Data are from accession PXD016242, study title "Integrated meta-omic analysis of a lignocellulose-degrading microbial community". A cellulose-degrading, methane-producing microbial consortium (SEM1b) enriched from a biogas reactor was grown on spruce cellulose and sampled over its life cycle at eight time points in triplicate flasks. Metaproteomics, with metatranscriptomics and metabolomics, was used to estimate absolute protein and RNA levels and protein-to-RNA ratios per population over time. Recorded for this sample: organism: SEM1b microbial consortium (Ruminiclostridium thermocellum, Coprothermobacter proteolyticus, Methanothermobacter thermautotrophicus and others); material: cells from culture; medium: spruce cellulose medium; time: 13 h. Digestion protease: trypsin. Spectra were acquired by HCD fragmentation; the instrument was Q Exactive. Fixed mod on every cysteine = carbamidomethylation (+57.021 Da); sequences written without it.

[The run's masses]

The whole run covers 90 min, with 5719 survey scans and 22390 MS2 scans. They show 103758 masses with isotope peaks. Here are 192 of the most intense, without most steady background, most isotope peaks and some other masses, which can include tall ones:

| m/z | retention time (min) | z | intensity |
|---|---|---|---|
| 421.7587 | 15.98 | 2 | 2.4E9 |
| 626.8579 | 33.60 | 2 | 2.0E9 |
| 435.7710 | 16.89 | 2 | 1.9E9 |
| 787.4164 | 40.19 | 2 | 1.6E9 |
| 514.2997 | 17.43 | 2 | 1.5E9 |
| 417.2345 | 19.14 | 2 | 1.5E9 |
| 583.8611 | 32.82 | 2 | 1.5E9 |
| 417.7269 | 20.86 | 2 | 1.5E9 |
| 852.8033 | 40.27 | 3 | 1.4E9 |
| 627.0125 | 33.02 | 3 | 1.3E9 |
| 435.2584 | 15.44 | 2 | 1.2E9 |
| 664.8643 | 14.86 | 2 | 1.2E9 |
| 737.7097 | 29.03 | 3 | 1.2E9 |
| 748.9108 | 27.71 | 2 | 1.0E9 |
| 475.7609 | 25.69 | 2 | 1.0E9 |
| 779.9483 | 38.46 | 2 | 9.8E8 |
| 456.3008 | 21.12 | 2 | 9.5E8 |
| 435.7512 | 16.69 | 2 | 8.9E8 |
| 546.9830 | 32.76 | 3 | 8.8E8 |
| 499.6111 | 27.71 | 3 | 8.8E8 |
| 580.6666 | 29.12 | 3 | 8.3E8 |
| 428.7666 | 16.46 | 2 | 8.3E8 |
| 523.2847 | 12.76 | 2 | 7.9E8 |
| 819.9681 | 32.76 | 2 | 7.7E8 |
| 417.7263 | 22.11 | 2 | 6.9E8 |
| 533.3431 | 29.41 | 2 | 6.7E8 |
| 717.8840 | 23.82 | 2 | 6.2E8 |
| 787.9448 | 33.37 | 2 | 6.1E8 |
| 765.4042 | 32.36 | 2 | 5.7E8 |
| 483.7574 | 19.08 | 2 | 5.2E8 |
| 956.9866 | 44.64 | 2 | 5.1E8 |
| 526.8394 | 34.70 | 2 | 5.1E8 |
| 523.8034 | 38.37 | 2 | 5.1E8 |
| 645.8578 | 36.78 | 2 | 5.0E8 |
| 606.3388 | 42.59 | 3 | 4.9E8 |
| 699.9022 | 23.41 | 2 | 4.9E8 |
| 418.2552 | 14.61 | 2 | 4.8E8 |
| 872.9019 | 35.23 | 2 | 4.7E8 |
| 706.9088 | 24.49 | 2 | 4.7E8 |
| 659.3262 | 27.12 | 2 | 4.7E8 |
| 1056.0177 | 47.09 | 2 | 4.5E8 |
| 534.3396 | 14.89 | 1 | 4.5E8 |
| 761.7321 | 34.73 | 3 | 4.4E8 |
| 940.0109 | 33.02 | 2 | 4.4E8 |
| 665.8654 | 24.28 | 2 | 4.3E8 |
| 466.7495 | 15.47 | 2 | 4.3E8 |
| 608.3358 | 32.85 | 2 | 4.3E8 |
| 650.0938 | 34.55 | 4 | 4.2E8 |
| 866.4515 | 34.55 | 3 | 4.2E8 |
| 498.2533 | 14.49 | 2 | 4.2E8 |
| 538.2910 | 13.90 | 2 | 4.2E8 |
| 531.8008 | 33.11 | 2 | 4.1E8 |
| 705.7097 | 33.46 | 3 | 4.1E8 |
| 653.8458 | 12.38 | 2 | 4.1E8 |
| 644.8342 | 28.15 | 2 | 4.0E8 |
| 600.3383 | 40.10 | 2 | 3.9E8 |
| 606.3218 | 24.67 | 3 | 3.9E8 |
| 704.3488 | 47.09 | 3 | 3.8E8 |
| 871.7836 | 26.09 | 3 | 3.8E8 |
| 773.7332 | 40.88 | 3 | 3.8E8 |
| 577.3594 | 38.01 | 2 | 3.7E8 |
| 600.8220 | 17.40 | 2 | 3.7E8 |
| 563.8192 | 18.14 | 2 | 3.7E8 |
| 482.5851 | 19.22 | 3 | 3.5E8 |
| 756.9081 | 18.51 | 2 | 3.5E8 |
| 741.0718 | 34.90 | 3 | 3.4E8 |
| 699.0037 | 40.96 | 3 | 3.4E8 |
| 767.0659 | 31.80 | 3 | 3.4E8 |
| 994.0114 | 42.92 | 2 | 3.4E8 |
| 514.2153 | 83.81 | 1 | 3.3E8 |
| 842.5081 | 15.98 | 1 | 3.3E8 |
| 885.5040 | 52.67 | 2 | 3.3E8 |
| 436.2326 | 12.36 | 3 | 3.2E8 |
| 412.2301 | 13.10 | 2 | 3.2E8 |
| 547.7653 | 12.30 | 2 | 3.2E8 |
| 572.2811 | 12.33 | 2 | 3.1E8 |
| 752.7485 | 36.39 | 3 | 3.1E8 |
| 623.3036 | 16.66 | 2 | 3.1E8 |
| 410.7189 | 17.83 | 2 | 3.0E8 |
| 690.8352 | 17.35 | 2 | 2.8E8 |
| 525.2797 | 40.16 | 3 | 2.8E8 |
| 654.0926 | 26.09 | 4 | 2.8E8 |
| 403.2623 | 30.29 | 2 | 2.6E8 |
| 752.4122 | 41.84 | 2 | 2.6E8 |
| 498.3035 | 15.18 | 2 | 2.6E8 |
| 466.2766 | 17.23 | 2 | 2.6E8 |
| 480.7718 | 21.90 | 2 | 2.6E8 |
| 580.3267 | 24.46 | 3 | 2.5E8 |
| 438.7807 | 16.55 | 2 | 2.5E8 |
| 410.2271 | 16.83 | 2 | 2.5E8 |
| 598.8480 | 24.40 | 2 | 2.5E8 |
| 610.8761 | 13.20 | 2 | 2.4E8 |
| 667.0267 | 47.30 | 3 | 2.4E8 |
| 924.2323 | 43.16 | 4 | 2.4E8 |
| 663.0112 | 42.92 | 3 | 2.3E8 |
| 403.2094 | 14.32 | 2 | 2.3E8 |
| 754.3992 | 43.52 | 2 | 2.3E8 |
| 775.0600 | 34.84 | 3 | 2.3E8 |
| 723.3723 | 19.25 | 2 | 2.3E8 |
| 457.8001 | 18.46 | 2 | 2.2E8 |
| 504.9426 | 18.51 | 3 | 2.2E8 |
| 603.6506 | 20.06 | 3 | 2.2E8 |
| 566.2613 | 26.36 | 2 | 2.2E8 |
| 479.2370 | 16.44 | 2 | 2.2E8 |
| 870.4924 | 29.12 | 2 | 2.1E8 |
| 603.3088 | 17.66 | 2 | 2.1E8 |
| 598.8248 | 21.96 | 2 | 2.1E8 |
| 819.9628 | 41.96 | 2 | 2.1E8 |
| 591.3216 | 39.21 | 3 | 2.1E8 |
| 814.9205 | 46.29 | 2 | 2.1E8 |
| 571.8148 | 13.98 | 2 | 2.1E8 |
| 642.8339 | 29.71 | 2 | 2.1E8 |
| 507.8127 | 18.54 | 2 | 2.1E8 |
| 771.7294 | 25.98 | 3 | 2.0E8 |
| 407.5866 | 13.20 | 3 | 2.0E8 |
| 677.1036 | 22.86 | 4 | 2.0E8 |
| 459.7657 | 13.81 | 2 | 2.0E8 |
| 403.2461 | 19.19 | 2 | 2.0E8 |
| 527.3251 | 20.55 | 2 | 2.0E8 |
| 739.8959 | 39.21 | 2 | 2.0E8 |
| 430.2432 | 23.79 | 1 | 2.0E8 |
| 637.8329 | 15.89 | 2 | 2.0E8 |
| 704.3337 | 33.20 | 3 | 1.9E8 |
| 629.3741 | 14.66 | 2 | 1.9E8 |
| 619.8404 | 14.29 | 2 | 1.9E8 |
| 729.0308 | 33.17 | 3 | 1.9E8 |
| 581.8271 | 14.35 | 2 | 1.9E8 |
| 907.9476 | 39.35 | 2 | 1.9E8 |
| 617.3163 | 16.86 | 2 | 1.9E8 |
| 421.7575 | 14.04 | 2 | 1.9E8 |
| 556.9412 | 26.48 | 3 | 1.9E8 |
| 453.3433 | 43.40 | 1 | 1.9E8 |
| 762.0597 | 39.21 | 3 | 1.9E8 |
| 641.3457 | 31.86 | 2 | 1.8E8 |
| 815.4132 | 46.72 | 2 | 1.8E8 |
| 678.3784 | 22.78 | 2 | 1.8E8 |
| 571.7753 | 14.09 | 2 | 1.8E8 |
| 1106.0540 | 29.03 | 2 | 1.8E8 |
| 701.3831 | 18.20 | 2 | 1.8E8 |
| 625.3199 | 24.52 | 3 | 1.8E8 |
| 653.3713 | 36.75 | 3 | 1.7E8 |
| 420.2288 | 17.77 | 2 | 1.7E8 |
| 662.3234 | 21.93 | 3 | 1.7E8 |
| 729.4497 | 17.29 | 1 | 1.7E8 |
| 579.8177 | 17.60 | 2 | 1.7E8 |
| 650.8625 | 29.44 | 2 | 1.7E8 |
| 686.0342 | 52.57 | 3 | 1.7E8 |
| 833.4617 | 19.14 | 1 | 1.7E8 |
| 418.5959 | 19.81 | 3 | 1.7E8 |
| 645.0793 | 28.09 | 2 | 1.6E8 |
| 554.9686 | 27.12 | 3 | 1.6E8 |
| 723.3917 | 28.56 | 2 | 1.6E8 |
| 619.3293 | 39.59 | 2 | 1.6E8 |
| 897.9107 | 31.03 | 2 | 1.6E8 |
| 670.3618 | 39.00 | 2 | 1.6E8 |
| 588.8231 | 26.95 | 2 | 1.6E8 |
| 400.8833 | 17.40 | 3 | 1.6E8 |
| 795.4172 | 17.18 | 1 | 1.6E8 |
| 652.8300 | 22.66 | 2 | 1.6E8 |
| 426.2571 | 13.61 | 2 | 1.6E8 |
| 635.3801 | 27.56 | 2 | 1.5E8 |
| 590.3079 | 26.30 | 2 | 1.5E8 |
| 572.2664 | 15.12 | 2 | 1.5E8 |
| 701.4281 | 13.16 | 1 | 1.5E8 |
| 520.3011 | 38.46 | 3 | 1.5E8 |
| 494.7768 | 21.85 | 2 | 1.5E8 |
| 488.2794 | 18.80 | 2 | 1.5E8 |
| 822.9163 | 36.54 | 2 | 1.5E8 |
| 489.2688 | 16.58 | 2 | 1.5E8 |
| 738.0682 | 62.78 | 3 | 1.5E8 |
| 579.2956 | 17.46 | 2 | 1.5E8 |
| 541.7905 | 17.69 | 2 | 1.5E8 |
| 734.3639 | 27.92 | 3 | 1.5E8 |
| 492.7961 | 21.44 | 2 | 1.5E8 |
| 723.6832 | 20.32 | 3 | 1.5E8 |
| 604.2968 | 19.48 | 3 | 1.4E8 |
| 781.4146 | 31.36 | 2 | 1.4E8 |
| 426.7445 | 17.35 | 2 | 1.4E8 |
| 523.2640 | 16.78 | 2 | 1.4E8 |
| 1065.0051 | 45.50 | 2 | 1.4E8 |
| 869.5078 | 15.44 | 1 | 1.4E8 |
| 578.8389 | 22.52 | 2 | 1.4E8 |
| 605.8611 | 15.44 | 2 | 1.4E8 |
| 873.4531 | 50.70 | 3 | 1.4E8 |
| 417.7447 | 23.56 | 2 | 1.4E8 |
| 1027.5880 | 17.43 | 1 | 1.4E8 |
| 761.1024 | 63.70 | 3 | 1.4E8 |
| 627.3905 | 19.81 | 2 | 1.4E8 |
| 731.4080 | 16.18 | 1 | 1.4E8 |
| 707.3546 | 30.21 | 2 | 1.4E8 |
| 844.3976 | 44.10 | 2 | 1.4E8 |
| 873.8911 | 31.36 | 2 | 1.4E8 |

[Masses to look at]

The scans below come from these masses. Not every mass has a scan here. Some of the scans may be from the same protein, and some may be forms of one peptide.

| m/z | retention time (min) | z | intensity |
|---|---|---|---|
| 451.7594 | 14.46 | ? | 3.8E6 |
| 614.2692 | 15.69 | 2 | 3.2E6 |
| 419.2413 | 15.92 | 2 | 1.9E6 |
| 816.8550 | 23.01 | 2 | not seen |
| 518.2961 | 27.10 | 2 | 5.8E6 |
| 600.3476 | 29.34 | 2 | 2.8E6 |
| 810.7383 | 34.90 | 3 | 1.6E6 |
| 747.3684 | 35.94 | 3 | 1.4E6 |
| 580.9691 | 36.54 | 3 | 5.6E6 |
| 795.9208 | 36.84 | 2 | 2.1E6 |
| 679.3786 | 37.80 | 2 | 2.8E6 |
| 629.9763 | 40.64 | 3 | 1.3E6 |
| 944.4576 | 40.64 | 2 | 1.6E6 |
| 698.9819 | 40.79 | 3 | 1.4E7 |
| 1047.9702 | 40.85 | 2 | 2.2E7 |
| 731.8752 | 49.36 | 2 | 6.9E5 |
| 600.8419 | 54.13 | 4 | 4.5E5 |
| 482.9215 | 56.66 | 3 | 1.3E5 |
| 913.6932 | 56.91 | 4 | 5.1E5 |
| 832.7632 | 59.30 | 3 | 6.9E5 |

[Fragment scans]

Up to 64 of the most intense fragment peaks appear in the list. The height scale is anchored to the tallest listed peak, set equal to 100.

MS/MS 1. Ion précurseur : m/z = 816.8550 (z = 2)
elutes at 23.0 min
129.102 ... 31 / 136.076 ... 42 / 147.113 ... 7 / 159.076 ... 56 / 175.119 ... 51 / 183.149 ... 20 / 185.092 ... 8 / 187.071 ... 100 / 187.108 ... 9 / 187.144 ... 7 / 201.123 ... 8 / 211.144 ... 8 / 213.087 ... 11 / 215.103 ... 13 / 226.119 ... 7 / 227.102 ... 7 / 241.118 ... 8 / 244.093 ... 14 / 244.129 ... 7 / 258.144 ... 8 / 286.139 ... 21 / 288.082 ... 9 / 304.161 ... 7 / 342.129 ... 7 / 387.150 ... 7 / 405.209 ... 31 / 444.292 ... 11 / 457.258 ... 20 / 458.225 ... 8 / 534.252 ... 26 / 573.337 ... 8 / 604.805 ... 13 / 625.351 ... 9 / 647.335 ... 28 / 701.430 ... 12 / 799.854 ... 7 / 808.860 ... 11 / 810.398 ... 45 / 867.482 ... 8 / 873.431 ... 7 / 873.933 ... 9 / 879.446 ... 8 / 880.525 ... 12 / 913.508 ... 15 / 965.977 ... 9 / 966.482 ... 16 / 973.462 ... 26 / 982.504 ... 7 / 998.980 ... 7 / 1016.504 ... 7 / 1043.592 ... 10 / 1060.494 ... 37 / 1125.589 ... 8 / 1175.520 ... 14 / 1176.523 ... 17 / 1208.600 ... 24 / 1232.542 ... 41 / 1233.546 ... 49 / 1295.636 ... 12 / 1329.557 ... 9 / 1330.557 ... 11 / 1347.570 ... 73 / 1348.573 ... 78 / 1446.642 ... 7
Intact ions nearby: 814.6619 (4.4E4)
Assigned peaks: y1 at 175.119 | y2 at 304.161 | y3 at 405.209 | y4 at 534.252 | y5 at 647.335 | y6 at 810.398 | y7 at 973.462 | y8 at 1060.494 | y9 at 1175.520 | y10 at 1232.542 | y11 at 1347.570 | y12 at 1446.642 | b2 at 187.071 | b3 at 286.139 | b12 at 1329.557 | a2 at 159.076 | a3 at 258.144 | internal-VD-CO at 187.108 | internal-VD at 215.103 | internal-DGD at 288.082 | internal-VDGD at 387.150 | imm. Y at 136.076 | y9+i at 1176.523 | y10+i at 1233.546 | b12+i at 1330.557 | y11+i at 1348.573
Best hit: DAVDGDSYYLETER (prob. 99%)
Protein: 5-amino-6-(D-ribitylamino)uracil--L-tyrosine 4-hydroxyphenyl transferase (cofH, A0A7J4MXM3, Methanothermobacter thermautotrophicus)

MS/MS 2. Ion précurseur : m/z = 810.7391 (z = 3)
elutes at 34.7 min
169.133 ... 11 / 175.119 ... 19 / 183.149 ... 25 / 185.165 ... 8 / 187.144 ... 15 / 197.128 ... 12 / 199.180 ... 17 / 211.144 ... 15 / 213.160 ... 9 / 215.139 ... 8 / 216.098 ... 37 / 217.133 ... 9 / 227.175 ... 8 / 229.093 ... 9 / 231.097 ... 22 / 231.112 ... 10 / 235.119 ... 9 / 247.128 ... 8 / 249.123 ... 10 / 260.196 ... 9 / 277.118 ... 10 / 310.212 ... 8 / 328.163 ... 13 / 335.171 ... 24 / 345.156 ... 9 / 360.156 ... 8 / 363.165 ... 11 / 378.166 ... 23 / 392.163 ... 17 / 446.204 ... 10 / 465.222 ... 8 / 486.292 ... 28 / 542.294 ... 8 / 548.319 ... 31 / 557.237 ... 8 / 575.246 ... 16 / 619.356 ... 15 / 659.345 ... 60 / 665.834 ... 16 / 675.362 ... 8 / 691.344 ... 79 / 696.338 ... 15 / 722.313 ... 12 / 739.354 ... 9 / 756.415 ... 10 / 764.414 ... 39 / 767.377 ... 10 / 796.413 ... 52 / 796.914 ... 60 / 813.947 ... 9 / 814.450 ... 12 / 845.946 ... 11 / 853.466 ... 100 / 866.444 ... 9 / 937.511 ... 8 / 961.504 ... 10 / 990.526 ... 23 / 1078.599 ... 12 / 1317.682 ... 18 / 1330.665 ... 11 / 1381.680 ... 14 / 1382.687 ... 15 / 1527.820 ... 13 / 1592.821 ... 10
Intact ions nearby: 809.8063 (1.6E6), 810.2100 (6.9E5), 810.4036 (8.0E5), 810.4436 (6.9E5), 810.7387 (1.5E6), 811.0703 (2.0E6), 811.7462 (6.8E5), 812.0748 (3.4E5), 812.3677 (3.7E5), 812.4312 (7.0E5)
Assigned peaks: y1 at 175.119 | y4 at 548.319 | y5 at 619.356 | y6 at 756.415 | y7 at 853.466 | y8 at 990.526 | y11 at 1381.680 | y11²⁺ at 691.344 | y13²⁺ at 796.413 | y14²⁺ at 845.946 | b3 at 216.098 | b4 at 363.165 | y11-CH4SO at 1317.682 | y11-CH4SO²⁺ at 659.345 | y13-CH4SO at 1527.820 | y13-CH4SO²⁺ at 764.414 | y14-CH4SO²⁺ at 813.947 | b4-H2O at 345.156 | b5-H2O at 446.204 | b6-H2O at 575.246 | b7-H2O at 722.313 | a4 at 335.171 | internal-VPL at 310.212 | internal-FTE-H2O at 360.156 | internal-FTE at 378.166 | internal-PFM(ox) at 392.163 | internal-PLPFM(ox)H at 739.354 | y13²⁺+i at 796.914 | y14-CH4SO²⁺+i at 814.450 | y11+i at 1382.687
Best hit: TGGFTEFVPLPFM(ox)HPHAPIYR (prob. 99%)
Protein: 5-amino-6-(D-ribitylamino)uracil--L-tyrosine 4-hydroxyphenyl transferase (cofH, A0A7J4MXM3, Methanothermobacter thermautotrophicus)

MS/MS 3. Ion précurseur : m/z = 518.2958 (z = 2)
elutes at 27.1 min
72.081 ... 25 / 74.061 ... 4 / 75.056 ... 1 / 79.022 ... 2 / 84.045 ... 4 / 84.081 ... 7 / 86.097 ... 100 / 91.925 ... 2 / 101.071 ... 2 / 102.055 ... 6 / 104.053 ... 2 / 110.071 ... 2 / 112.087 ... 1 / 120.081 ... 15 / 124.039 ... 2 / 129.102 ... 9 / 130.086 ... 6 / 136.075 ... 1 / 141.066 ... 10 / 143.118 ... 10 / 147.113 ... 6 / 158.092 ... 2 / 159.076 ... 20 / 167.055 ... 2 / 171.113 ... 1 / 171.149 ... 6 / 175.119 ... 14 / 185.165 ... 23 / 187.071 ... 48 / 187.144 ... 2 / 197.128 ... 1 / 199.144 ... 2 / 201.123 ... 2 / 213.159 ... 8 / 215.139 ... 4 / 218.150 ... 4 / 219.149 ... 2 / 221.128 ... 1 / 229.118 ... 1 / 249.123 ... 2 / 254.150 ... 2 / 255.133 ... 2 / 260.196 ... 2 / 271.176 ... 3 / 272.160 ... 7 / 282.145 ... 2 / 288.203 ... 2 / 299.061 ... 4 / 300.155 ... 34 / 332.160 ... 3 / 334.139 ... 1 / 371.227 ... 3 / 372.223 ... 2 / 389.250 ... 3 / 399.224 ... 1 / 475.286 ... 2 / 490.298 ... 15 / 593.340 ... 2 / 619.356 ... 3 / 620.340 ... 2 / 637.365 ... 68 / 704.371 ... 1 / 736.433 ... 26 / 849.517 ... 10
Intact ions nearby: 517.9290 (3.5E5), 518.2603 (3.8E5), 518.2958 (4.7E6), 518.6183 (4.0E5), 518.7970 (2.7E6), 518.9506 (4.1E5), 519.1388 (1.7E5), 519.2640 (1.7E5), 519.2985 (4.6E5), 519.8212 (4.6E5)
Assigned peaks: y1 at 175.119 | y2 at 288.203 | y3 at 389.250 | y4 at 490.298 | y5 at 637.365 | y6 at 736.433 | y7 at 849.517 | b2 at 187.071 | b3 at 300.155 | b4 at 399.224 | y1-NH3 at 158.092 | y2-NH3 at 271.176 | y3-NH3 at 372.223 | y5-H2O at 619.356 | y5-NH3 at 620.340 | b3-H2O at 282.145 | a2 at 159.076 | a3 at 272.160 | a4 at 371.227 | internal-LV-CO at 185.165 | internal-TL-CO at 187.144 | internal-TL-H2O at 197.128 | internal-LV at 213.159 | internal-TL at 215.139 | internal-FT-CO at 221.128 | internal-FT at 249.123 | imm. V at 72.081 | imm. T at 74.061 | imm. E-H2O at 84.045 | imm. L/I at 86.097 | imm. E at 102.055 | imm. R-NH3 at 112.087 | imm. F at 120.081
Best hit: GELVFTTLR (prob. 99%)
Protein: Phenylacetate--CoA ligase (Cthe_2792, A3DJ62, Acetivibrio thermocellus)

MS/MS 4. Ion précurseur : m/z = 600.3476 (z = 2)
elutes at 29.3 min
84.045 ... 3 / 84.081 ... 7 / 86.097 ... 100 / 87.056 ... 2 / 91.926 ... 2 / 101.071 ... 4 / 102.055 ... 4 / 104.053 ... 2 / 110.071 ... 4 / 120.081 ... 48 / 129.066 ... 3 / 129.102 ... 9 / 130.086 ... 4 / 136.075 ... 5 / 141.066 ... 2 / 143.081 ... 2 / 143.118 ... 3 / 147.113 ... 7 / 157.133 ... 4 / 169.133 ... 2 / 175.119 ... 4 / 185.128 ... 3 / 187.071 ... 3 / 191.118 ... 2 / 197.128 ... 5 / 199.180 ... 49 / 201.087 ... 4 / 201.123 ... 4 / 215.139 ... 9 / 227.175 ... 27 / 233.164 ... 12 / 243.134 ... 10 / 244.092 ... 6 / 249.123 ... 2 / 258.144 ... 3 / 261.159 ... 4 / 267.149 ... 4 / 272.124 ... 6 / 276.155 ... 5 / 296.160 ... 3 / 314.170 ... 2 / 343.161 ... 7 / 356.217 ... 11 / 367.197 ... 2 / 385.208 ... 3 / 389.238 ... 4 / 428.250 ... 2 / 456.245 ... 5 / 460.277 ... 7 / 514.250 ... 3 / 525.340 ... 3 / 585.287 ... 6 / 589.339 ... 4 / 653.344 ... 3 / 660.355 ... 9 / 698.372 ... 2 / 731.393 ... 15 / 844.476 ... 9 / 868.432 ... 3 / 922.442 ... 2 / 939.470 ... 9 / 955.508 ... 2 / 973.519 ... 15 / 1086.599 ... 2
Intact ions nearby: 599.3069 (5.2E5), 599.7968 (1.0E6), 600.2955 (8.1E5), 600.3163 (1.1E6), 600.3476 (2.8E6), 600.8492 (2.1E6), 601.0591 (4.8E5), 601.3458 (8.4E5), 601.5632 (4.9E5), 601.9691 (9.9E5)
Assigned peaks: y1 at 147.113 | y2 at 276.155 | y3 at 389.238 | y4 at 460.277 | y6 at 660.355 | y7 at 731.393 | y8 at 844.476 | y9 at 973.519 | y10 at 1086.599 | b2 at 227.175 | b3 at 356.217 | y1-H2O at 129.102 | y1-NH3 at 130.086 | y2-H2O at 258.144 | y9-H2O at 955.508 | a2 at 199.180 | internal-AA at 143.081 | internal-IA-CO at 157.133 | internal-IA at 185.128 | internal-AE at 201.087 | internal-LE-CO at 215.139 | internal-LE at 243.134 | internal-AAE at 272.124 | internal-EIA-H2O at 296.160 | internal-EIA at 314.170 | internal-AAEA at 343.161 | internal-EIAA at 385.208 | imm. E-H2O at 84.045 | imm. K-NH3 at 84.081 | imm. L/I at 86.097 | imm. E at 102.055
Best hit: ILEIAAEAIEK (prob. 99%)
Protein: 5-amino-6-(D-ribitylamino)uracil--L-tyrosine 4-hydroxyphenyl transferase (cofH, A0A7J4MXM3, Methanothermobacter thermautotrophicus)

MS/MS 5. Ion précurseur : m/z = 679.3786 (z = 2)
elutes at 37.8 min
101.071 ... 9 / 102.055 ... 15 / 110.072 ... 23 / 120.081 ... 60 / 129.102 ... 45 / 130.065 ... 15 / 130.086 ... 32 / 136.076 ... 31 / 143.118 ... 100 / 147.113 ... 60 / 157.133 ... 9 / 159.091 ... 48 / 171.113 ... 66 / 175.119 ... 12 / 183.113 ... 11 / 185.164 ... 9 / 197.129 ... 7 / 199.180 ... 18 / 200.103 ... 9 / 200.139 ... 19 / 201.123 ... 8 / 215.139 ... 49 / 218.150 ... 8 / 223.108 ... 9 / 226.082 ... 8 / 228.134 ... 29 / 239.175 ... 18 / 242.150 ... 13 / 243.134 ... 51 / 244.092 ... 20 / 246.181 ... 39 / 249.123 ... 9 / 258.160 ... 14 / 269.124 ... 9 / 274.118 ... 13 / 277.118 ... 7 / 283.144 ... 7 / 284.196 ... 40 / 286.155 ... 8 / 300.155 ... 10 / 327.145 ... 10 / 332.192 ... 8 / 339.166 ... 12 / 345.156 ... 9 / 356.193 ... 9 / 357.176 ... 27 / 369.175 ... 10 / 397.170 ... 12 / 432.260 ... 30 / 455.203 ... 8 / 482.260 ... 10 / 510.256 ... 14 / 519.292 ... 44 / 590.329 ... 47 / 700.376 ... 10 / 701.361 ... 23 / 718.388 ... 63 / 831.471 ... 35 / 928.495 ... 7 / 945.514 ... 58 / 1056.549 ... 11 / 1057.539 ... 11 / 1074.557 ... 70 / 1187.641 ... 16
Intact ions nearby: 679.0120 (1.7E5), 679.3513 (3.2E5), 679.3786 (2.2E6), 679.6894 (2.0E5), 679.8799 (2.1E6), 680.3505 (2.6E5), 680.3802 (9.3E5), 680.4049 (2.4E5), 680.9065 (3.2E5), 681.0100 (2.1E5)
Assigned peaks: y1 at 147.113 | y2 at 246.181 | y3 at 432.260 | y4 at 519.292 | y5 at 590.329 | y6 at 718.388 | y7 at 831.471 | y8 at 945.514 | y9 at 1074.557 | y10 at 1187.641 | b2 at 171.113 | b3 at 284.196 | y1-H2O at 129.102 | y1-NH3 at 130.086 | y6-H2O at 700.376 | y6-NH3 at 701.361 | y8-NH3 at 928.495 | y9-H2O at 1056.549 | y9-NH3 at 1057.539 | b5-NH3 at 510.256 | a2 at 143.118 | internal-QA at 200.103 | internal-NI-CO at 200.139 | internal-IE-CO at 215.139 | internal-EN-H2O at 226.082 | internal-NI at 228.134 | internal-IQ at 242.150 | internal-IE at 243.134 | internal-EN at 244.092 | internal-WV-CO at 258.160 | internal-SW at 274.118 | internal-WV at 286.155 | internal-ASW-H2O at 327.145 | internal-IEN-H2O at 339.166 | internal-ASW at 345.156 | internal-NIQ at 356.193 | internal-IEN at 357.176 | imm. Q at 101.071 | imm. E at 102.055 | imm. W at 159.091
Best hit: GLIENIQASWVK (prob. 99%)
Protein: 5-amino-6-(D-ribitylamino)uracil--L-tyrosine 4-hydroxyphenyl transferase (cofH, A0A7J4MXM3, Methanothermobacter thermautotrophicus)

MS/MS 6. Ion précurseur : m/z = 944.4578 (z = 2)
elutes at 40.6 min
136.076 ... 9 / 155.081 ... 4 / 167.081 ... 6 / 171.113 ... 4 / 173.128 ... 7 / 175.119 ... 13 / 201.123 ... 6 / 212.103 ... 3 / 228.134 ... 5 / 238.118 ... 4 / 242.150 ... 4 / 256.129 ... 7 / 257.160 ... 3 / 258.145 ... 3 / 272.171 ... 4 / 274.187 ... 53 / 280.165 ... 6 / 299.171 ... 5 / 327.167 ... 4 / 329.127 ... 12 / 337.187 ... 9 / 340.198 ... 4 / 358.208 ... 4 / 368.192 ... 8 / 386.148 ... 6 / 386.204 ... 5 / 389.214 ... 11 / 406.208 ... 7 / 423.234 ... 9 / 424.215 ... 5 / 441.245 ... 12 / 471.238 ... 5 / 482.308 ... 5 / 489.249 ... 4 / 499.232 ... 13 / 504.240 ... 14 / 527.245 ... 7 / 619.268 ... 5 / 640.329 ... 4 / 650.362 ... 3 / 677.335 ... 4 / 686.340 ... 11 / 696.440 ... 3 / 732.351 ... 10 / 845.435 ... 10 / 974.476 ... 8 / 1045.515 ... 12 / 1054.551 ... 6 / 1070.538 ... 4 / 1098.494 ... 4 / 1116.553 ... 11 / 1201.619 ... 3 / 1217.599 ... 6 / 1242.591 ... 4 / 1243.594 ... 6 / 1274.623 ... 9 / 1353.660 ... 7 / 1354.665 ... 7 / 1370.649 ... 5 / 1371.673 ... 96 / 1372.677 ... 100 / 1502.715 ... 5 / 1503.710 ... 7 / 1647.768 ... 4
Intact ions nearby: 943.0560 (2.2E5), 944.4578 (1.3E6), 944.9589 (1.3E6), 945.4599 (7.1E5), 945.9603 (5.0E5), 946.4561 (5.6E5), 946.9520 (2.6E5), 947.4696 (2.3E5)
Assigned peaks: y1 at 175.119 | y2 at 274.187 | y3 at 389.214 | y4 at 504.240 | y5 at 619.268 | y6 at 732.351 | y7 at 845.435 | y8 at 974.476 | y9 at 1045.515 | y10 at 1116.553 | y11 at 1217.599 | y12 at 1274.623 | y13 at 1371.673 | y13²⁺ at 686.340 | y14 at 1502.715 | b3 at 242.150 | b4 at 299.171 | b5 at 386.204 | y2-NH3 at 257.160 | y13-H2O at 1353.660 | y13-H2O²⁺ at 677.335 | b5-H2O at 368.192 | b6-H2O at 499.232 | a5 at 358.208 | internal-PG at 155.081 | internal-GL at 171.113 | internal-GLG at 228.134 | internal-PGT-H2O at 238.118 | internal-PGT at 256.129 | internal-LGS at 258.145 | internal-PGTA at 327.167 | internal-PGTAAE at 527.245 | y13-H2O+i at 1354.665 | y13+i at 1372.677 | y14+i at 1503.710
Best hit: AGLGSMPGTAAEILDDDVR (prob. 99%)
Protein: 5-amino-6-(D-ribitylamino)uracil--L-tyrosine 4-hydroxyphenyl transferase (cofH, A0A7J4MXM3, Methanothermobacter thermautotrophicus)

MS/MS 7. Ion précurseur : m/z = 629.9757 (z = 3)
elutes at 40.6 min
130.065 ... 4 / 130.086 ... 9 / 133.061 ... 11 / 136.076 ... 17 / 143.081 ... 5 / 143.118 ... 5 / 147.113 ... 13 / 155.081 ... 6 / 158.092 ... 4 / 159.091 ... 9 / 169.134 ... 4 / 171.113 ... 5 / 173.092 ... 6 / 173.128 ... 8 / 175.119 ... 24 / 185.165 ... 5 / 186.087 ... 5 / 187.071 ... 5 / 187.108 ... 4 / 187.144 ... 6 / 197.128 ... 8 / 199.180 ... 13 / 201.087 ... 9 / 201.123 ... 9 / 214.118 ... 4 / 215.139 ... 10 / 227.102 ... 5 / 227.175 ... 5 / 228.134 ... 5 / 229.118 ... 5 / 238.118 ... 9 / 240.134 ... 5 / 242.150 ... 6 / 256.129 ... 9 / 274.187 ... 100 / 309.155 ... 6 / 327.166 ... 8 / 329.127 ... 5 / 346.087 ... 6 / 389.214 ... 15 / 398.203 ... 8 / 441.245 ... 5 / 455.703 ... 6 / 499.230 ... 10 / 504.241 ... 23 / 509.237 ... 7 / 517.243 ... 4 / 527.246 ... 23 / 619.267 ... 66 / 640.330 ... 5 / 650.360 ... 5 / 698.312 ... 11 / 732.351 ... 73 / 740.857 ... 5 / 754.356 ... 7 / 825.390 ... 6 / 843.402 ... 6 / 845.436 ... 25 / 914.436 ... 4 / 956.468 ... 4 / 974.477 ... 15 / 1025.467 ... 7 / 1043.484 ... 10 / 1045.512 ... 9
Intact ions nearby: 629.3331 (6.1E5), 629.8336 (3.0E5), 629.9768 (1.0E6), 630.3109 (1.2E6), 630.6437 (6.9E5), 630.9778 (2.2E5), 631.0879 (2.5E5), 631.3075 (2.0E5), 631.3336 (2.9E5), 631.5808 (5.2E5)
The same neutral mass as scan 6, in a different charge state and at about the same time. Shared peaks include scan 6's y2, y3, y4, y5, y6, y7, y8 and y9.
Assigned peaks: y1 at 175.119 | y2 at 274.187 | y3 at 389.214 | y4 at 504.241 | y5 at 619.267 | y6 at 732.351 | y7 at 845.436 | y8 at 974.477 | y9 at 1045.512 | b3 at 242.150 | b6 at 517.243 | b10 at 843.402 | b11 at 914.436 | b12 at 1043.484 | y1-NH3 at 158.092 | y8-H2O at 956.468 | b6-H2O at 499.230 | b9-H2O at 754.356 | b10-H2O at 825.390 | b12-H2O at 1025.467 | internal-AA at 143.081 | internal-GL-CO at 143.118 | internal-PG at 155.081 | internal-GL at 171.113 | internal-TA at 173.092 | internal-IL-CO at 199.180 | internal-AE at 201.087 | internal-LD-CO at 201.123 | internal-IL at 227.175 | internal-GLG at 228.134 | internal-LD at 229.118 | internal-PGT-H2O at 238.118 | internal-PGT at 256.129 | internal-PGTA at 327.166 | internal-DDD at 346.087 | internal-PGTAA at 398.203 | internal-PGTAAE at 527.246
Best hit: AGLGSMPGTAAEILDDDVR (prob. 99%)
Protein: 5-amino-6-(D-ribitylamino)uracil--L-tyrosine 4-hydroxyphenyl transferase (cofH, A0A7J4MXM3, Methanothermobacter thermautotrophicus)

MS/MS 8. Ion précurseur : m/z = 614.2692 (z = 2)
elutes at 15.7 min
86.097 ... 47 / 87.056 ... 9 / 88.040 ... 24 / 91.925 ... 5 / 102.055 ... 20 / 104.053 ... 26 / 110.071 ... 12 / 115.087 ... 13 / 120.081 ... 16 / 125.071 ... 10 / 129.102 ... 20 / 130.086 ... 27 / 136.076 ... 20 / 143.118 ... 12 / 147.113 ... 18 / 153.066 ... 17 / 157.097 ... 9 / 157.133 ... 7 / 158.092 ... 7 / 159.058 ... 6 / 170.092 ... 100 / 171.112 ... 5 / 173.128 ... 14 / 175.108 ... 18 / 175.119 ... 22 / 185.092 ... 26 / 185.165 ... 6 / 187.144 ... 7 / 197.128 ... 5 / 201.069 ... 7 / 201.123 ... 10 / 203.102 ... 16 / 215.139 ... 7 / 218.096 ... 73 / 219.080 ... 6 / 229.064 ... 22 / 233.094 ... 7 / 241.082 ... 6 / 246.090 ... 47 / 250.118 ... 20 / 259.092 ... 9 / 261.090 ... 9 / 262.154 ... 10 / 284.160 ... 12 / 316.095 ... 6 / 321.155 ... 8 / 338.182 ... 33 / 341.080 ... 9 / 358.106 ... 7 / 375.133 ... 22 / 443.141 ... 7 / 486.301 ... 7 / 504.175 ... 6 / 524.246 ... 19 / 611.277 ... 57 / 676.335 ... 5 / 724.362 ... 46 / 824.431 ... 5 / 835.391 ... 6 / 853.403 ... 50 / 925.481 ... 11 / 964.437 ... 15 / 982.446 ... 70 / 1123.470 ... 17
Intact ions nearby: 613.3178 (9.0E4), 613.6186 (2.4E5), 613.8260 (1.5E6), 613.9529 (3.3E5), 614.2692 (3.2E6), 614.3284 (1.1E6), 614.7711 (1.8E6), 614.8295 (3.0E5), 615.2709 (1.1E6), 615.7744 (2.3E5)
Assigned peaks: y1 at 175.119 | y2 at 338.182 | y4 at 524.246 | y5 at 611.277 | y6 at 724.362 | y7 at 853.403 | y8 at 982.446 | b2 at 246.090 | b3 at 375.133 | b4 at 504.175 | y1-NH3 at 158.092 | y2-NH3 at 321.155 | y7-H2O at 835.391 | y8-H2O at 964.437 | b2-NH3 at 229.064 | b3-NH3 at 358.106 | a1 at 87.056 | a2 at 218.096 | internal-LS-CO at 173.128 | internal-LS at 201.123 | internal-ME-CO at 233.094 | internal-EE-H2O at 241.082 | internal-EE at 259.092 | internal-ME at 261.090 | imm. L/I at 86.097 | imm. E at 102.055 | imm. M at 104.053 | imm. Y at 136.076
Best hit: NMEELSGEYR (prob. 99%)
Protein: Phenylacetate--CoA ligase (Cthe_2792, A3DJ62, Acetivibrio thermocellus)

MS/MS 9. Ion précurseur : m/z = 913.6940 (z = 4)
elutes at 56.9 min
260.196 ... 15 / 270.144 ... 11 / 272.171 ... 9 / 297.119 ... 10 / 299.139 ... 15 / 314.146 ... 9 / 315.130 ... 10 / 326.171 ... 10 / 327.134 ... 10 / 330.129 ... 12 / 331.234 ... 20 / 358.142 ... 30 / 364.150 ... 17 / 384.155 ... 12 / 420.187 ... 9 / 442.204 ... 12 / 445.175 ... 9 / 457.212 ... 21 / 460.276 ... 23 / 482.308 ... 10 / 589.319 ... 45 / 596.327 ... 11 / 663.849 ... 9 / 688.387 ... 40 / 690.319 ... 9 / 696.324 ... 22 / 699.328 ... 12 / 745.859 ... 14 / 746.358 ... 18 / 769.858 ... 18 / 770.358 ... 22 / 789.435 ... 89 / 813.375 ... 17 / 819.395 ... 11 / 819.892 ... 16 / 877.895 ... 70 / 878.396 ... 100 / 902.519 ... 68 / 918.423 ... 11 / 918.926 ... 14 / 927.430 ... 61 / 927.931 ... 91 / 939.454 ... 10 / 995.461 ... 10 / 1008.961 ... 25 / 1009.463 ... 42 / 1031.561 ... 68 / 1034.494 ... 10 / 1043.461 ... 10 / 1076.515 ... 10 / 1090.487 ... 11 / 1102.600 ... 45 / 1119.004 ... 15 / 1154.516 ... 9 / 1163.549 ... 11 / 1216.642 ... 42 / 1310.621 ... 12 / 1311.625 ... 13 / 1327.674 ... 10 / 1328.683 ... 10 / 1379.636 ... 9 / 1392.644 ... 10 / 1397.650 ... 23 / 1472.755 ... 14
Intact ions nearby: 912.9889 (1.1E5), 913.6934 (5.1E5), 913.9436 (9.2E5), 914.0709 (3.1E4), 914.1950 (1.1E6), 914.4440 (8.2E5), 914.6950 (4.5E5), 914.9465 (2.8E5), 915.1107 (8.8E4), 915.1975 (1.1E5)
Assigned peaks: y2 at 260.196 | y3 at 331.234 | y4 at 460.276 | y5 at 589.319 | y6 at 688.387 | y7 at 789.435 | y8 at 902.519 | y9 at 1031.561 | y10 at 1102.600 | y11 at 1216.642 | y14 at 1472.755 | b3 at 364.150 | b8 at 939.454 | b9 at 1076.515 | b10 at 1163.549 | b11 at 1310.621 | b12 at 1397.650 | b12²⁺ at 699.328 | b14²⁺ at 813.375 | b15²⁺ at 877.895 | b16²⁺ at 927.430 | b17²⁺ at 1008.961 | b18²⁺ at 1090.487 | b19²⁺ at 1119.004 | b20²⁺ at 1154.516 | y12-NH3 at 1327.674 | y12-H2O²⁺ at 663.849 | b12-H2O at 1379.636 | b12-H2O²⁺ at 690.319 | b16-H2O²⁺ at 918.423 | internal-NAE-H2O at 297.119 | internal-YY-CO at 299.139 | internal-AQN at 314.146 | internal-NAE at 315.130 | internal-PDI at 326.171 | internal-YY at 327.134 | internal-EEA at 330.129 | internal-PME at 358.142 | internal-YYG at 384.155 | internal-YGAQ at 420.187 | internal-SPME at 445.175 | internal-PMEV at 457.212 | b15²⁺+i at 878.396 | b16-H2O²⁺+i at 918.926 | b16²⁺+i at 927.931 | b17²⁺+i at 1009.463 | b11+i at 1311.625 | y12-NH3+i at 1328.683
Best hit: SEFPDIHLHSFSPMEVYYGAQNAELTVEEALK (prob. 90%)
Protein: 5-amino-6-(D-ribitylamino)uracil--L-tyrosine 4-hydroxyphenyl transferase (cofH, A0A7J4MXM3, Methanothermobacter thermautotrophicus)

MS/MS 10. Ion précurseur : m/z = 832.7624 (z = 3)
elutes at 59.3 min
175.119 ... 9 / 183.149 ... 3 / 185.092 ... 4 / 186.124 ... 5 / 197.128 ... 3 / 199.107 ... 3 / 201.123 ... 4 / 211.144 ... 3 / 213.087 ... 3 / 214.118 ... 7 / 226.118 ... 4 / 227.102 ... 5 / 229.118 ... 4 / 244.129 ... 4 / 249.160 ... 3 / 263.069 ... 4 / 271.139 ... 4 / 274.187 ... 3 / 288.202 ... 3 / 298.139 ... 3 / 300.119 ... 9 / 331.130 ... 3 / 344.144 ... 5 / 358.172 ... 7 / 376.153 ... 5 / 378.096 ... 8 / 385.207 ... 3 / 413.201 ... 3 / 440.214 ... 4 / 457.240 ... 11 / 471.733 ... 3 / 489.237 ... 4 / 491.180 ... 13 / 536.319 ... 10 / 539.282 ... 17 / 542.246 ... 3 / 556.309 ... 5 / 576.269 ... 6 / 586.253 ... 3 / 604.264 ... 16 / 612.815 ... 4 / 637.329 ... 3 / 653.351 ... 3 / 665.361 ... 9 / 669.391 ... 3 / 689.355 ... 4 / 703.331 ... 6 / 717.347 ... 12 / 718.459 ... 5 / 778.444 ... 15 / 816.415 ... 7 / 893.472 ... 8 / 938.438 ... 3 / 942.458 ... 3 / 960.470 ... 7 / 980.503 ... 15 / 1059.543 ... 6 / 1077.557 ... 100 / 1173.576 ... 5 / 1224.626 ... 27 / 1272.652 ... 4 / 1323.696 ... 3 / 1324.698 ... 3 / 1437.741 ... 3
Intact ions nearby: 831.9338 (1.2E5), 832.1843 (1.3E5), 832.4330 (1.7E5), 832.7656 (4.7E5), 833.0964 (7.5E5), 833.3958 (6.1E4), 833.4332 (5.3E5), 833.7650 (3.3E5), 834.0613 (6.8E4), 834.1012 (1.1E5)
Assigned peaks: y1 at 175.119 | y2 at 274.187 | y4 at 536.319 | y5 at 665.361 | y6 at 778.444 | y7 at 893.472 | y8 at 980.503 | y9 at 1077.557 | y9²⁺ at 539.282 | y10 at 1224.626 | y10²⁺ at 612.815 | y11 at 1323.696 | y12 at 1437.741 | b2 at 229.118 | b3 at 344.144 | b4 at 491.180 | b5 at 604.264 | b6 at 717.347 | b7 at 816.415 | b9 at 960.470 | b10 at 1059.543 | b11 at 1173.576 | b12 at 1272.652 | y11-H2O²⁺ at 653.351 | b5-H2O at 586.253 | b9-H2O at 942.458 | a2 at 201.123 | a5 at 576.269 | a6 at 689.355 | internal-PS at 185.092 | internal-VN-CO at 186.124 | internal-VN at 214.118 | internal-VSG-H2O at 226.118 | internal-VSG at 244.129 | internal-DM(ox) at 263.069 | internal-GVN at 271.139 | internal-PSD at 300.119 | internal-SGVN at 358.172 | internal-DM(ox)L at 376.153 | internal-DDM(ox) at 378.096 | internal-PSDI at 413.201 | internal-DM(ox)LI at 489.237 | internal-PSDIE at 542.246 | y11+i at 1324.698
Best hit: LDDM(ox)LIVSGVNVFPSDIEYVVR (prob. 99%)
Protein: Phenylacetate--CoA ligase (Cthe_2792, A3DJ62, Acetivibrio thermocellus)

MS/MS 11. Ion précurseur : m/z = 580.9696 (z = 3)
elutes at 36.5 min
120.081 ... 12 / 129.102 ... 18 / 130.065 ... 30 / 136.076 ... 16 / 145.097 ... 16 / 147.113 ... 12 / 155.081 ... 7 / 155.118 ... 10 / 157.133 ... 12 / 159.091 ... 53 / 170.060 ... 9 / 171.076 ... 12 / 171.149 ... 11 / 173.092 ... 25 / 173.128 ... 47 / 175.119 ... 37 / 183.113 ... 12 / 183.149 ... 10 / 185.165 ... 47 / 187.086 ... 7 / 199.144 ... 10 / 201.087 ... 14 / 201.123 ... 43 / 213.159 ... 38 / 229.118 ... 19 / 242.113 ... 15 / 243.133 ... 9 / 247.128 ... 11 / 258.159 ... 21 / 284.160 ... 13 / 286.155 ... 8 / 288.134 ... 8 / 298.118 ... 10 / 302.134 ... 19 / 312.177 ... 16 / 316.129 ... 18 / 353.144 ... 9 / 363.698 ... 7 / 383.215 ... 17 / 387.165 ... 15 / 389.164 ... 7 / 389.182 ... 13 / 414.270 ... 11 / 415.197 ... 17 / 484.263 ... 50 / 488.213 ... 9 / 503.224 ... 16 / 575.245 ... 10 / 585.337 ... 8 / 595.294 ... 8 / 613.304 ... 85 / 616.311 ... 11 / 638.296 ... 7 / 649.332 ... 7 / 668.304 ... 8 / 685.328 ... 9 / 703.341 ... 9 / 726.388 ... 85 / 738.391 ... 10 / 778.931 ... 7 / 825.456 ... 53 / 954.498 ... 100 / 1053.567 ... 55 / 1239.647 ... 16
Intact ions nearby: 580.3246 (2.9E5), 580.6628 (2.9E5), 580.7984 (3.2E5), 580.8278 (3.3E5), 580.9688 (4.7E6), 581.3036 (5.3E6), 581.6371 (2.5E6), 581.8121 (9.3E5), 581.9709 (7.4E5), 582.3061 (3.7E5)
Assigned peaks: y1 at 175.119 | y2 at 312.177 | y3 at 383.215 | y4 at 484.263 | y5 at 613.304 | y6 at 726.388 | y6²⁺ at 363.698 | y7 at 825.456 | y8 at 954.498 | y9 at 1053.567 | y10 at 1239.647 | b2 at 201.123 | y5-H2O at 595.294 | b2-H2O at 183.113 | b3-H2O at 284.160 | a2 at 173.128 | internal-TA-CO at 145.097 | internal-TA-H2O at 155.081 | internal-TA at 173.092 | internal-VI-CO at 185.165 | internal-AE at 201.087 | internal-VI at 213.159 | internal-VE at 229.118 | internal-IE at 243.133 | internal-WV-CO at 258.159 | internal-WV at 286.155 | internal-EW-CO at 288.134 | internal-EW-H2O at 298.118 | internal-TAE at 302.134 | internal-EW at 316.129 | internal-AEW at 387.165 | internal-STAE at 389.164 | internal-EWV at 415.197 | internal-TAEW at 488.213 | imm. W at 159.091
Best hit: LSTAEWVEVIETAHR (prob. 99%)
Protein: 5-amino-6-(D-ribitylamino)uracil--L-tyrosine 4-hydroxyphenyl transferase (cofH, A0A7J4MXM3, Methanothermobacter thermautotrophicus)

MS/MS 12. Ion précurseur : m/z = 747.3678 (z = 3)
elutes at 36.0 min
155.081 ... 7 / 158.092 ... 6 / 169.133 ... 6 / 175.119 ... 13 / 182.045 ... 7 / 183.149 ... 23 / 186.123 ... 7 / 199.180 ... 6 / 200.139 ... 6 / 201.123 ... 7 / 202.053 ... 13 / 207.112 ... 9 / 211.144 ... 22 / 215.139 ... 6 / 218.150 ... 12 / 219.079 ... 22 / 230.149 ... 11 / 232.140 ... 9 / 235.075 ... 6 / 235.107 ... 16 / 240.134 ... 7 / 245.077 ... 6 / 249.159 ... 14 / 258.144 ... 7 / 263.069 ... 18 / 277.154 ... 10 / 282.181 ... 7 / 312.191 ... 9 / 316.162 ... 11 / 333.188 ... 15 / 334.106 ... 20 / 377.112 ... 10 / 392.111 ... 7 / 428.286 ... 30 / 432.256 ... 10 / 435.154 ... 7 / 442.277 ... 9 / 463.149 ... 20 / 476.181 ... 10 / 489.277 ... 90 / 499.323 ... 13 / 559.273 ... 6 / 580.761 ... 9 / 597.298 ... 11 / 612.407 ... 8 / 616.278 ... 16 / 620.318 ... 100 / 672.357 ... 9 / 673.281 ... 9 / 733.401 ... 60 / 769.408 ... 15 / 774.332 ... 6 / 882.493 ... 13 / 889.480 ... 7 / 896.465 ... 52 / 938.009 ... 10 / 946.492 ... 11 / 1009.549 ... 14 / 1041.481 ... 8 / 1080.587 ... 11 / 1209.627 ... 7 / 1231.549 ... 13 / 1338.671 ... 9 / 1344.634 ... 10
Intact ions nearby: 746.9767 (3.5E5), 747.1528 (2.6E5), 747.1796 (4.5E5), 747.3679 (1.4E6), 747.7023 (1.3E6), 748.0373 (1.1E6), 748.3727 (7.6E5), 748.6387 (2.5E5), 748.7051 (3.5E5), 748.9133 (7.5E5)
Assigned peaks: y1 at 175.119 | y2 at 232.140 | y3 at 333.188 | y4 at 432.256 | y5 at 489.277 | y6 at 620.318 | y7 at 733.401 | y8 at 896.465 | y9 at 1009.549 | y10 at 1080.587 | y11 at 1209.627 | y12 at 1338.671 | y16²⁺ at 889.480 | b2 at 219.079 | b3 at 334.106 | b4 at 463.149 | b6 at 673.281 | b7 at 774.332 | b10²⁺ at 580.761 | b11 at 1231.549 | b11²⁺ at 616.278 | b12 at 1344.634 | y1-NH3 at 158.092 | y3-NH3 at 316.162 | b2-CH4SO at 155.081 | a4 at 435.154 | internal-PI-CO at 183.149 | internal-VT at 201.123 | internal-PI at 211.144 | internal-IT at 215.139 | internal-TK at 230.149 | internal-M(ox)D-CO at 235.075 | internal-KE-H2O at 240.134 | internal-DE at 245.077 | internal-LY-CO at 249.159 | internal-KE at 258.144 | internal-M(ox)D at 263.069 | internal-LY at 277.154 | internal-PIT at 312.191 | internal-M(ox)DE at 392.111
Best hit: AM(ox)DEPITKEEALYLMGVTGR (prob. 99%)
Protein: 5-amino-6-(D-ribitylamino)uracil--L-tyrosine 4-hydroxyphenyl transferase (cofH, A0A7J4MXM3, Methanothermobacter thermautotrophicus)

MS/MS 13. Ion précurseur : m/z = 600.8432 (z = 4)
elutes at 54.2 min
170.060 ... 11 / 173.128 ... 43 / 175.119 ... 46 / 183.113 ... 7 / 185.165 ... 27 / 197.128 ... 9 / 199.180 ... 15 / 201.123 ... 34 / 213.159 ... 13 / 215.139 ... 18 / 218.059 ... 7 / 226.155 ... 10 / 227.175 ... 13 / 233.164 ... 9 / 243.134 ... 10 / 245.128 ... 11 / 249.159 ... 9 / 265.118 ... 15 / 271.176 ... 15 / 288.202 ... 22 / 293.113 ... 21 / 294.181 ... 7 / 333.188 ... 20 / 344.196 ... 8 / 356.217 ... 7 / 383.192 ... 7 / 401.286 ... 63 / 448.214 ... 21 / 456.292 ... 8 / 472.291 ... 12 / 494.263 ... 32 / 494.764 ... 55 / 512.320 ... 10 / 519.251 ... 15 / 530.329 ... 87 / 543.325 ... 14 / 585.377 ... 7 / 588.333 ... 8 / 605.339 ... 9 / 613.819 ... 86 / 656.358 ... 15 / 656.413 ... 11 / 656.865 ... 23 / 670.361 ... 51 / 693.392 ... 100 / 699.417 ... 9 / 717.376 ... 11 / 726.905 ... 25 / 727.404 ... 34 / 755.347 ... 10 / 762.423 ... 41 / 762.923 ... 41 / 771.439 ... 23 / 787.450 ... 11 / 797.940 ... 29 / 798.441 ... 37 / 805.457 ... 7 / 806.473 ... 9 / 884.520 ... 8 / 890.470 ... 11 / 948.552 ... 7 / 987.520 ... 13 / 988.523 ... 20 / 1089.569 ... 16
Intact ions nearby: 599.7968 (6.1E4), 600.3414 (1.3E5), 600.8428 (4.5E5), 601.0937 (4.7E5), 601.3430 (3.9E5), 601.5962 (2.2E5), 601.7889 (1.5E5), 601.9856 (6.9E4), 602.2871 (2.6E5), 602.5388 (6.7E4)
Assigned peaks: y1 at 175.119 | y2 at 288.202 | y3 at 401.286 | y4 at 530.329 | y5 at 693.392 | y6 at 806.473 | y8 at 948.552 | b2 at 226.155 | b4 at 472.291 | b5 at 585.377 | b7 at 699.417 | b11 at 1089.569 | b12²⁺ at 613.819 | b13²⁺ at 670.361 | b14²⁺ at 726.905 | b15²⁺ at 762.423 | b16²⁺ at 797.940 | y2-NH3 at 271.176 | y4-H2O at 512.320 | internal-VI-CO at 185.165 | internal-II-CO at 199.180 | internal-VI at 213.159 | internal-EI-CO at 215.139 | internal-II at 227.175 | internal-EI at 243.134 | internal-PF at 245.128 | internal-YE-CO at 265.118 | internal-YE at 293.113 | internal-PFV at 344.196 | internal-EII at 356.217 | b14²⁺+i at 727.404 | b15²⁺+i at 762.923 | b16²⁺+i at 798.441
Best hit: KPFVIGGFEGGHIIAAIYEIIR (prob. 99%)
Protein: Hydrogenase expression/formation protein HypD (Cthe_3014, A3DJT1, Acetivibrio thermocellus)

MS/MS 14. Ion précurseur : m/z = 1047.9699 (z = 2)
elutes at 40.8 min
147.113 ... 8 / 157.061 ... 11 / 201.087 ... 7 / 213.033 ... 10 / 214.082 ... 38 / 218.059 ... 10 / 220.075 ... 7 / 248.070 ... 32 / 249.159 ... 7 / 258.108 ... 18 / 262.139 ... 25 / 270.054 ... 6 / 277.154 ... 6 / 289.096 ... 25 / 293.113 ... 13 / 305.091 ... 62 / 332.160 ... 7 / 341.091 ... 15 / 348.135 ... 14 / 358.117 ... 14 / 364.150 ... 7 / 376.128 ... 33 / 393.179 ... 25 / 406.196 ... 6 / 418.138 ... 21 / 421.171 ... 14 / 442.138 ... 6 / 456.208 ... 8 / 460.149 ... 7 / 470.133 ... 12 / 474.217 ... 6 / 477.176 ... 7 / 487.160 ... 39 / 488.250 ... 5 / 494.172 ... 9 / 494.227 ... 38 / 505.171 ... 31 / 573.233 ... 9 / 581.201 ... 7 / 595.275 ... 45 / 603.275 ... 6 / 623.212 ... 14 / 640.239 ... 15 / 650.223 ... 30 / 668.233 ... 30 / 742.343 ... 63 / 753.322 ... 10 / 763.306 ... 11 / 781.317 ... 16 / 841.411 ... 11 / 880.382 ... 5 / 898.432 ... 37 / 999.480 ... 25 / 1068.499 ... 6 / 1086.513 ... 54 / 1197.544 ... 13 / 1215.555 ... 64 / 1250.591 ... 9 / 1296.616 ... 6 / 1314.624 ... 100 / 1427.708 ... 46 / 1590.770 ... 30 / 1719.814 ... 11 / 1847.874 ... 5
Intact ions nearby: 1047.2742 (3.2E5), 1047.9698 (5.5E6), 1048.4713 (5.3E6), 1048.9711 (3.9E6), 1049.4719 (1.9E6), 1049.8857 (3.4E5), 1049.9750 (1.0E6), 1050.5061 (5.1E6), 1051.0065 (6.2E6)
Assigned peaks: y1 at 147.113 | y2 at 262.139 | y3 at 393.179 | y4 at 494.227 | y5 at 595.275 | y6 at 742.343 | y7 at 841.411 | y8 at 898.432 | y9 at 999.480 | y10 at 1086.513 | y11 at 1215.555 | y12 at 1314.624 | y13 at 1427.708 | y14 at 1590.770 | y15 at 1719.814 | y17 at 1847.874 | b2 at 248.070 | b3 at 305.091 | b4 at 376.128 | b5 at 505.171 | b6 at 668.233 | b7 at 781.317 | b8 at 880.382 | y10-H2O at 1068.499 | y11-H2O at 1197.544 | y12-H2O at 1296.616 | b4-H2O at 358.117 | b5-H2O at 487.160 | b6-H2O at 650.223 | b7-H2O at 763.306 | a2 at 220.075 | a4 at 348.135 | a5 at 477.176 | a6 at 640.239 | a7 at 753.322 | internal-AE at 201.087 | internal-CG at 218.059 | internal-YI-CO at 249.159 | internal-GAE at 258.108 | internal-YI at 277.154 | internal-CGA at 289.096 | internal-EY at 293.113 | internal-AEY at 364.150 | internal-EYI at 406.196 | internal-CGAE at 418.138 | internal-GAEY at 421.171
Best hit: SCGAEYIVESTGVFTTMDK (prob. 99%)
Protein: Glyceraldehyde-3-phosphate dehydrogenase (gapA, L7VQV2, Thermoclostridium stercorarium)

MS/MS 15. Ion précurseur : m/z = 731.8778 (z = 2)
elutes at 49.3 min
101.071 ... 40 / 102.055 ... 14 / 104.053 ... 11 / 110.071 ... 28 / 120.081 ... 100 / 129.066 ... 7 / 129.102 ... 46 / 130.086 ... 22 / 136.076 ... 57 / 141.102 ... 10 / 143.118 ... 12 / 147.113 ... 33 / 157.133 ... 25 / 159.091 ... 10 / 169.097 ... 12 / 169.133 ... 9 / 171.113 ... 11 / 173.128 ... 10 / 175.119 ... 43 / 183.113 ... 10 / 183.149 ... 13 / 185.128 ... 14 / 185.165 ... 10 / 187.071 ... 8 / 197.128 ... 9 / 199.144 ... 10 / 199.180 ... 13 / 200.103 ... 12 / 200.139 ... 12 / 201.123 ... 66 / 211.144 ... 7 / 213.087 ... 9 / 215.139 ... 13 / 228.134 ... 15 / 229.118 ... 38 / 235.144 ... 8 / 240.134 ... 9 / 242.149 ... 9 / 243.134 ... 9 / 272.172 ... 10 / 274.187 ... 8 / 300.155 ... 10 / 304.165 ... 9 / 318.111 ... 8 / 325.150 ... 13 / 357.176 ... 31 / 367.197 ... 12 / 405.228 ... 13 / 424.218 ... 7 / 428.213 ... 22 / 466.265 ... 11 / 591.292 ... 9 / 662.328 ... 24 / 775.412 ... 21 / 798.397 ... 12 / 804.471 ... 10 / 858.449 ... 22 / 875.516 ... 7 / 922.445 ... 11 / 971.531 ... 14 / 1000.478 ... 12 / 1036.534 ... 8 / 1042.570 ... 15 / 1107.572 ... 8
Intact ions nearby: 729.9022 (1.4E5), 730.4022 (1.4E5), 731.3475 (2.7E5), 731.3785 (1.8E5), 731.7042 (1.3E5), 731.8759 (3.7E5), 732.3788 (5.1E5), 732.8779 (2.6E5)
Assigned peaks: y1 at 175.119 | y2 at 274.187 | y3 at 405.228 | y5 at 591.292 | y6 at 662.328 | y7 at 775.412 | y8 at 922.445 | b2 at 229.118 | b3 at 357.176 | b4 at 428.213 | y8-CH4SO at 858.449 | y9-CH4SO at 971.531 | y10-CH4SO at 1042.570 | a2 at 201.123 | internal-ADM at 318.111 | imm. Q at 101.071 | imm. M at 104.053
Best hit: DLQALM(ox)IAADMVR (prob. 90%)
Protein: 5-amino-6-(D-ribitylamino)uracil--L-tyrosine 4-hydroxyphenyl transferase (cofH, A0A7J4MXM3, Methanothermobacter thermautotrophicus)

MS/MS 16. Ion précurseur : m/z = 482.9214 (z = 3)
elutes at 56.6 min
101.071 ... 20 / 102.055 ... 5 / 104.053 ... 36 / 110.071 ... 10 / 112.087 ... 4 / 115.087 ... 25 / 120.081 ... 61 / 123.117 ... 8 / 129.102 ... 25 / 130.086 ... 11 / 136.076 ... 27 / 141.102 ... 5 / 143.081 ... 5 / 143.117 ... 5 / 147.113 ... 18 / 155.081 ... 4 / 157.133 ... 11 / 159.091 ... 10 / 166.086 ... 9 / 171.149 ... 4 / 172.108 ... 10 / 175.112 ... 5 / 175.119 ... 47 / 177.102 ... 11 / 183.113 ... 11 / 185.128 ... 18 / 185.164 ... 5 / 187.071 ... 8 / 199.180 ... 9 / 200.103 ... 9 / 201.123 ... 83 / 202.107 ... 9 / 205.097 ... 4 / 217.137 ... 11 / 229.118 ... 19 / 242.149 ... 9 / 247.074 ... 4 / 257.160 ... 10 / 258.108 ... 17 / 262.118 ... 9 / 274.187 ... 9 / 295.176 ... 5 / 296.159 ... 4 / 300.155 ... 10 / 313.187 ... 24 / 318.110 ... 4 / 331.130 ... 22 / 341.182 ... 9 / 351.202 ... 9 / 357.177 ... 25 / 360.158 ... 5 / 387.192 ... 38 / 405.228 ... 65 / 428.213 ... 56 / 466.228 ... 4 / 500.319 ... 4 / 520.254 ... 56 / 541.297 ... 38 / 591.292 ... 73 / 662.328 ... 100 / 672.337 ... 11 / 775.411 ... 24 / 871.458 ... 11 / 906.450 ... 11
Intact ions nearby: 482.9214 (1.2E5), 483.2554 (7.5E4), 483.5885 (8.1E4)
Against scan 15, the neutral mass is about 16.00 Da lighter. Shared peaks include that scan's b3, b4, y1, y2, y3, y5, y6 and y7. Shifted by that mass: scan 15's y8 to 906.450.
Assigned peaks: y1 at 175.119 | y2 at 274.187 | y3 at 405.228 | y4 at 520.254 | y5 at 591.292 | y6 at 662.328 | y7 at 775.411 | y8 at 906.450 | b2 at 229.118 | b3 at 357.177 | b4 at 428.213 | b5 at 541.297 | b6 at 672.337 | y2-NH3 at 257.160 | a2 at 201.123 | internal-AA-CO at 115.087 | internal-AA at 143.081 | internal-AL-CO at 157.133 | internal-QA-CO at 172.108 | internal-AL at 185.128 | internal-AD at 187.071 | internal-QA at 200.103 | internal-LQ at 242.149 | internal-DM at 247.074 | internal-AAD at 258.108 | internal-LQA at 313.187 | internal-ADM at 318.110 | imm. Q at 101.071 | imm. M at 104.053 | imm. R-NH3 at 112.087
Best hit: DLQALMIAADMVR (prob. 99%)
Protein: 5-amino-6-(D-ribitylamino)uracil--L-tyrosine 4-hydroxyphenyl transferase (cofH, A0A7J4MXM3, Methanothermobacter thermautotrophicus)

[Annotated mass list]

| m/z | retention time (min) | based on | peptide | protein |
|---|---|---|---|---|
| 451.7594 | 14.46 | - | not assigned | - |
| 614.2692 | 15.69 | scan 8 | NMEELSGEYR | Phenylacetate--CoA ligase (A3DJ62) |
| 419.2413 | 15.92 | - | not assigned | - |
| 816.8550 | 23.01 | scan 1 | DAVDGDSYYLETER | cofH |
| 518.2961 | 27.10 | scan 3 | GELVFTTLR | Phenylacetate--CoA ligase (A3DJ62) |
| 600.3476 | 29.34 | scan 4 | ILEIAAEAIEK | cofH |
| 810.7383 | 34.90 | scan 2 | TGGFTEFVPLPFM(ox)HPHAPIYR | cofH |
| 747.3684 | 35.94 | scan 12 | AM(ox)DEPITKEEALYLMGVTGR | cofH |
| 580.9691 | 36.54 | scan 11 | LSTAEWVEVIETAHR | cofH |
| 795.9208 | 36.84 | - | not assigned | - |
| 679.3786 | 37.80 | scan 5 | GLIENIQASWVK | cofH |
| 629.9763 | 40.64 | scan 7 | AGLGSMPGTAAEILDDDVR | cofH |
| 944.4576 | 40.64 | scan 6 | AGLGSMPGTAAEILDDDVR | cofH |
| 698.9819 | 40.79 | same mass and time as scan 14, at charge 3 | SCGAEYIVESTGVFTTMDK | gapA |
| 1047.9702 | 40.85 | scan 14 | SCGAEYIVESTGVFTTMDK | gapA |
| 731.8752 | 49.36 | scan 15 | DLQALM(ox)IAADMVR | cofH |
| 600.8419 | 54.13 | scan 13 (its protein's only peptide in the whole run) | KPFVIGGFEGGHIIAAIYEIIR | Hydrogenase expression/formation protein HypD (A3DJT1) (rests on one peptide) |
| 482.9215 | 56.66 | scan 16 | DLQALMIAADMVR | cofH |
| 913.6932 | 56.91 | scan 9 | SEFPDIHLHSFSPMEVYYGAQNAELTVEEALK | cofH |
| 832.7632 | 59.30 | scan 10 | LDDM(ox)LIVSGVNVFPSDIEYVVR | Phenylacetate--CoA ligase (A3DJ62) |

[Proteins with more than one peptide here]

- Scans 1, 2, 4, 5, 6, 7, 9, 11, 12, 15 and 16: 9 peptides of 5-amino-6-(D-ribitylamino)uracil--L-tyrosine 4-hydroxyphenyl transferase (cofH, A0A7J4MXM3, Methanothermobacter thermautotrophicus). These scans cover residues 18-50, 84-108, 137-168, 173-191, 199-213, 247-267 and 293-304 of its 371 residues.
- Scans 3, 8 and 10: 3 peptides of Phenylacetate--CoA ligase (Cthe_2792, A3DJ62, Acetivibrio thermocellus). These scans cover residues 290-298 and 335-366 of its 440 residues.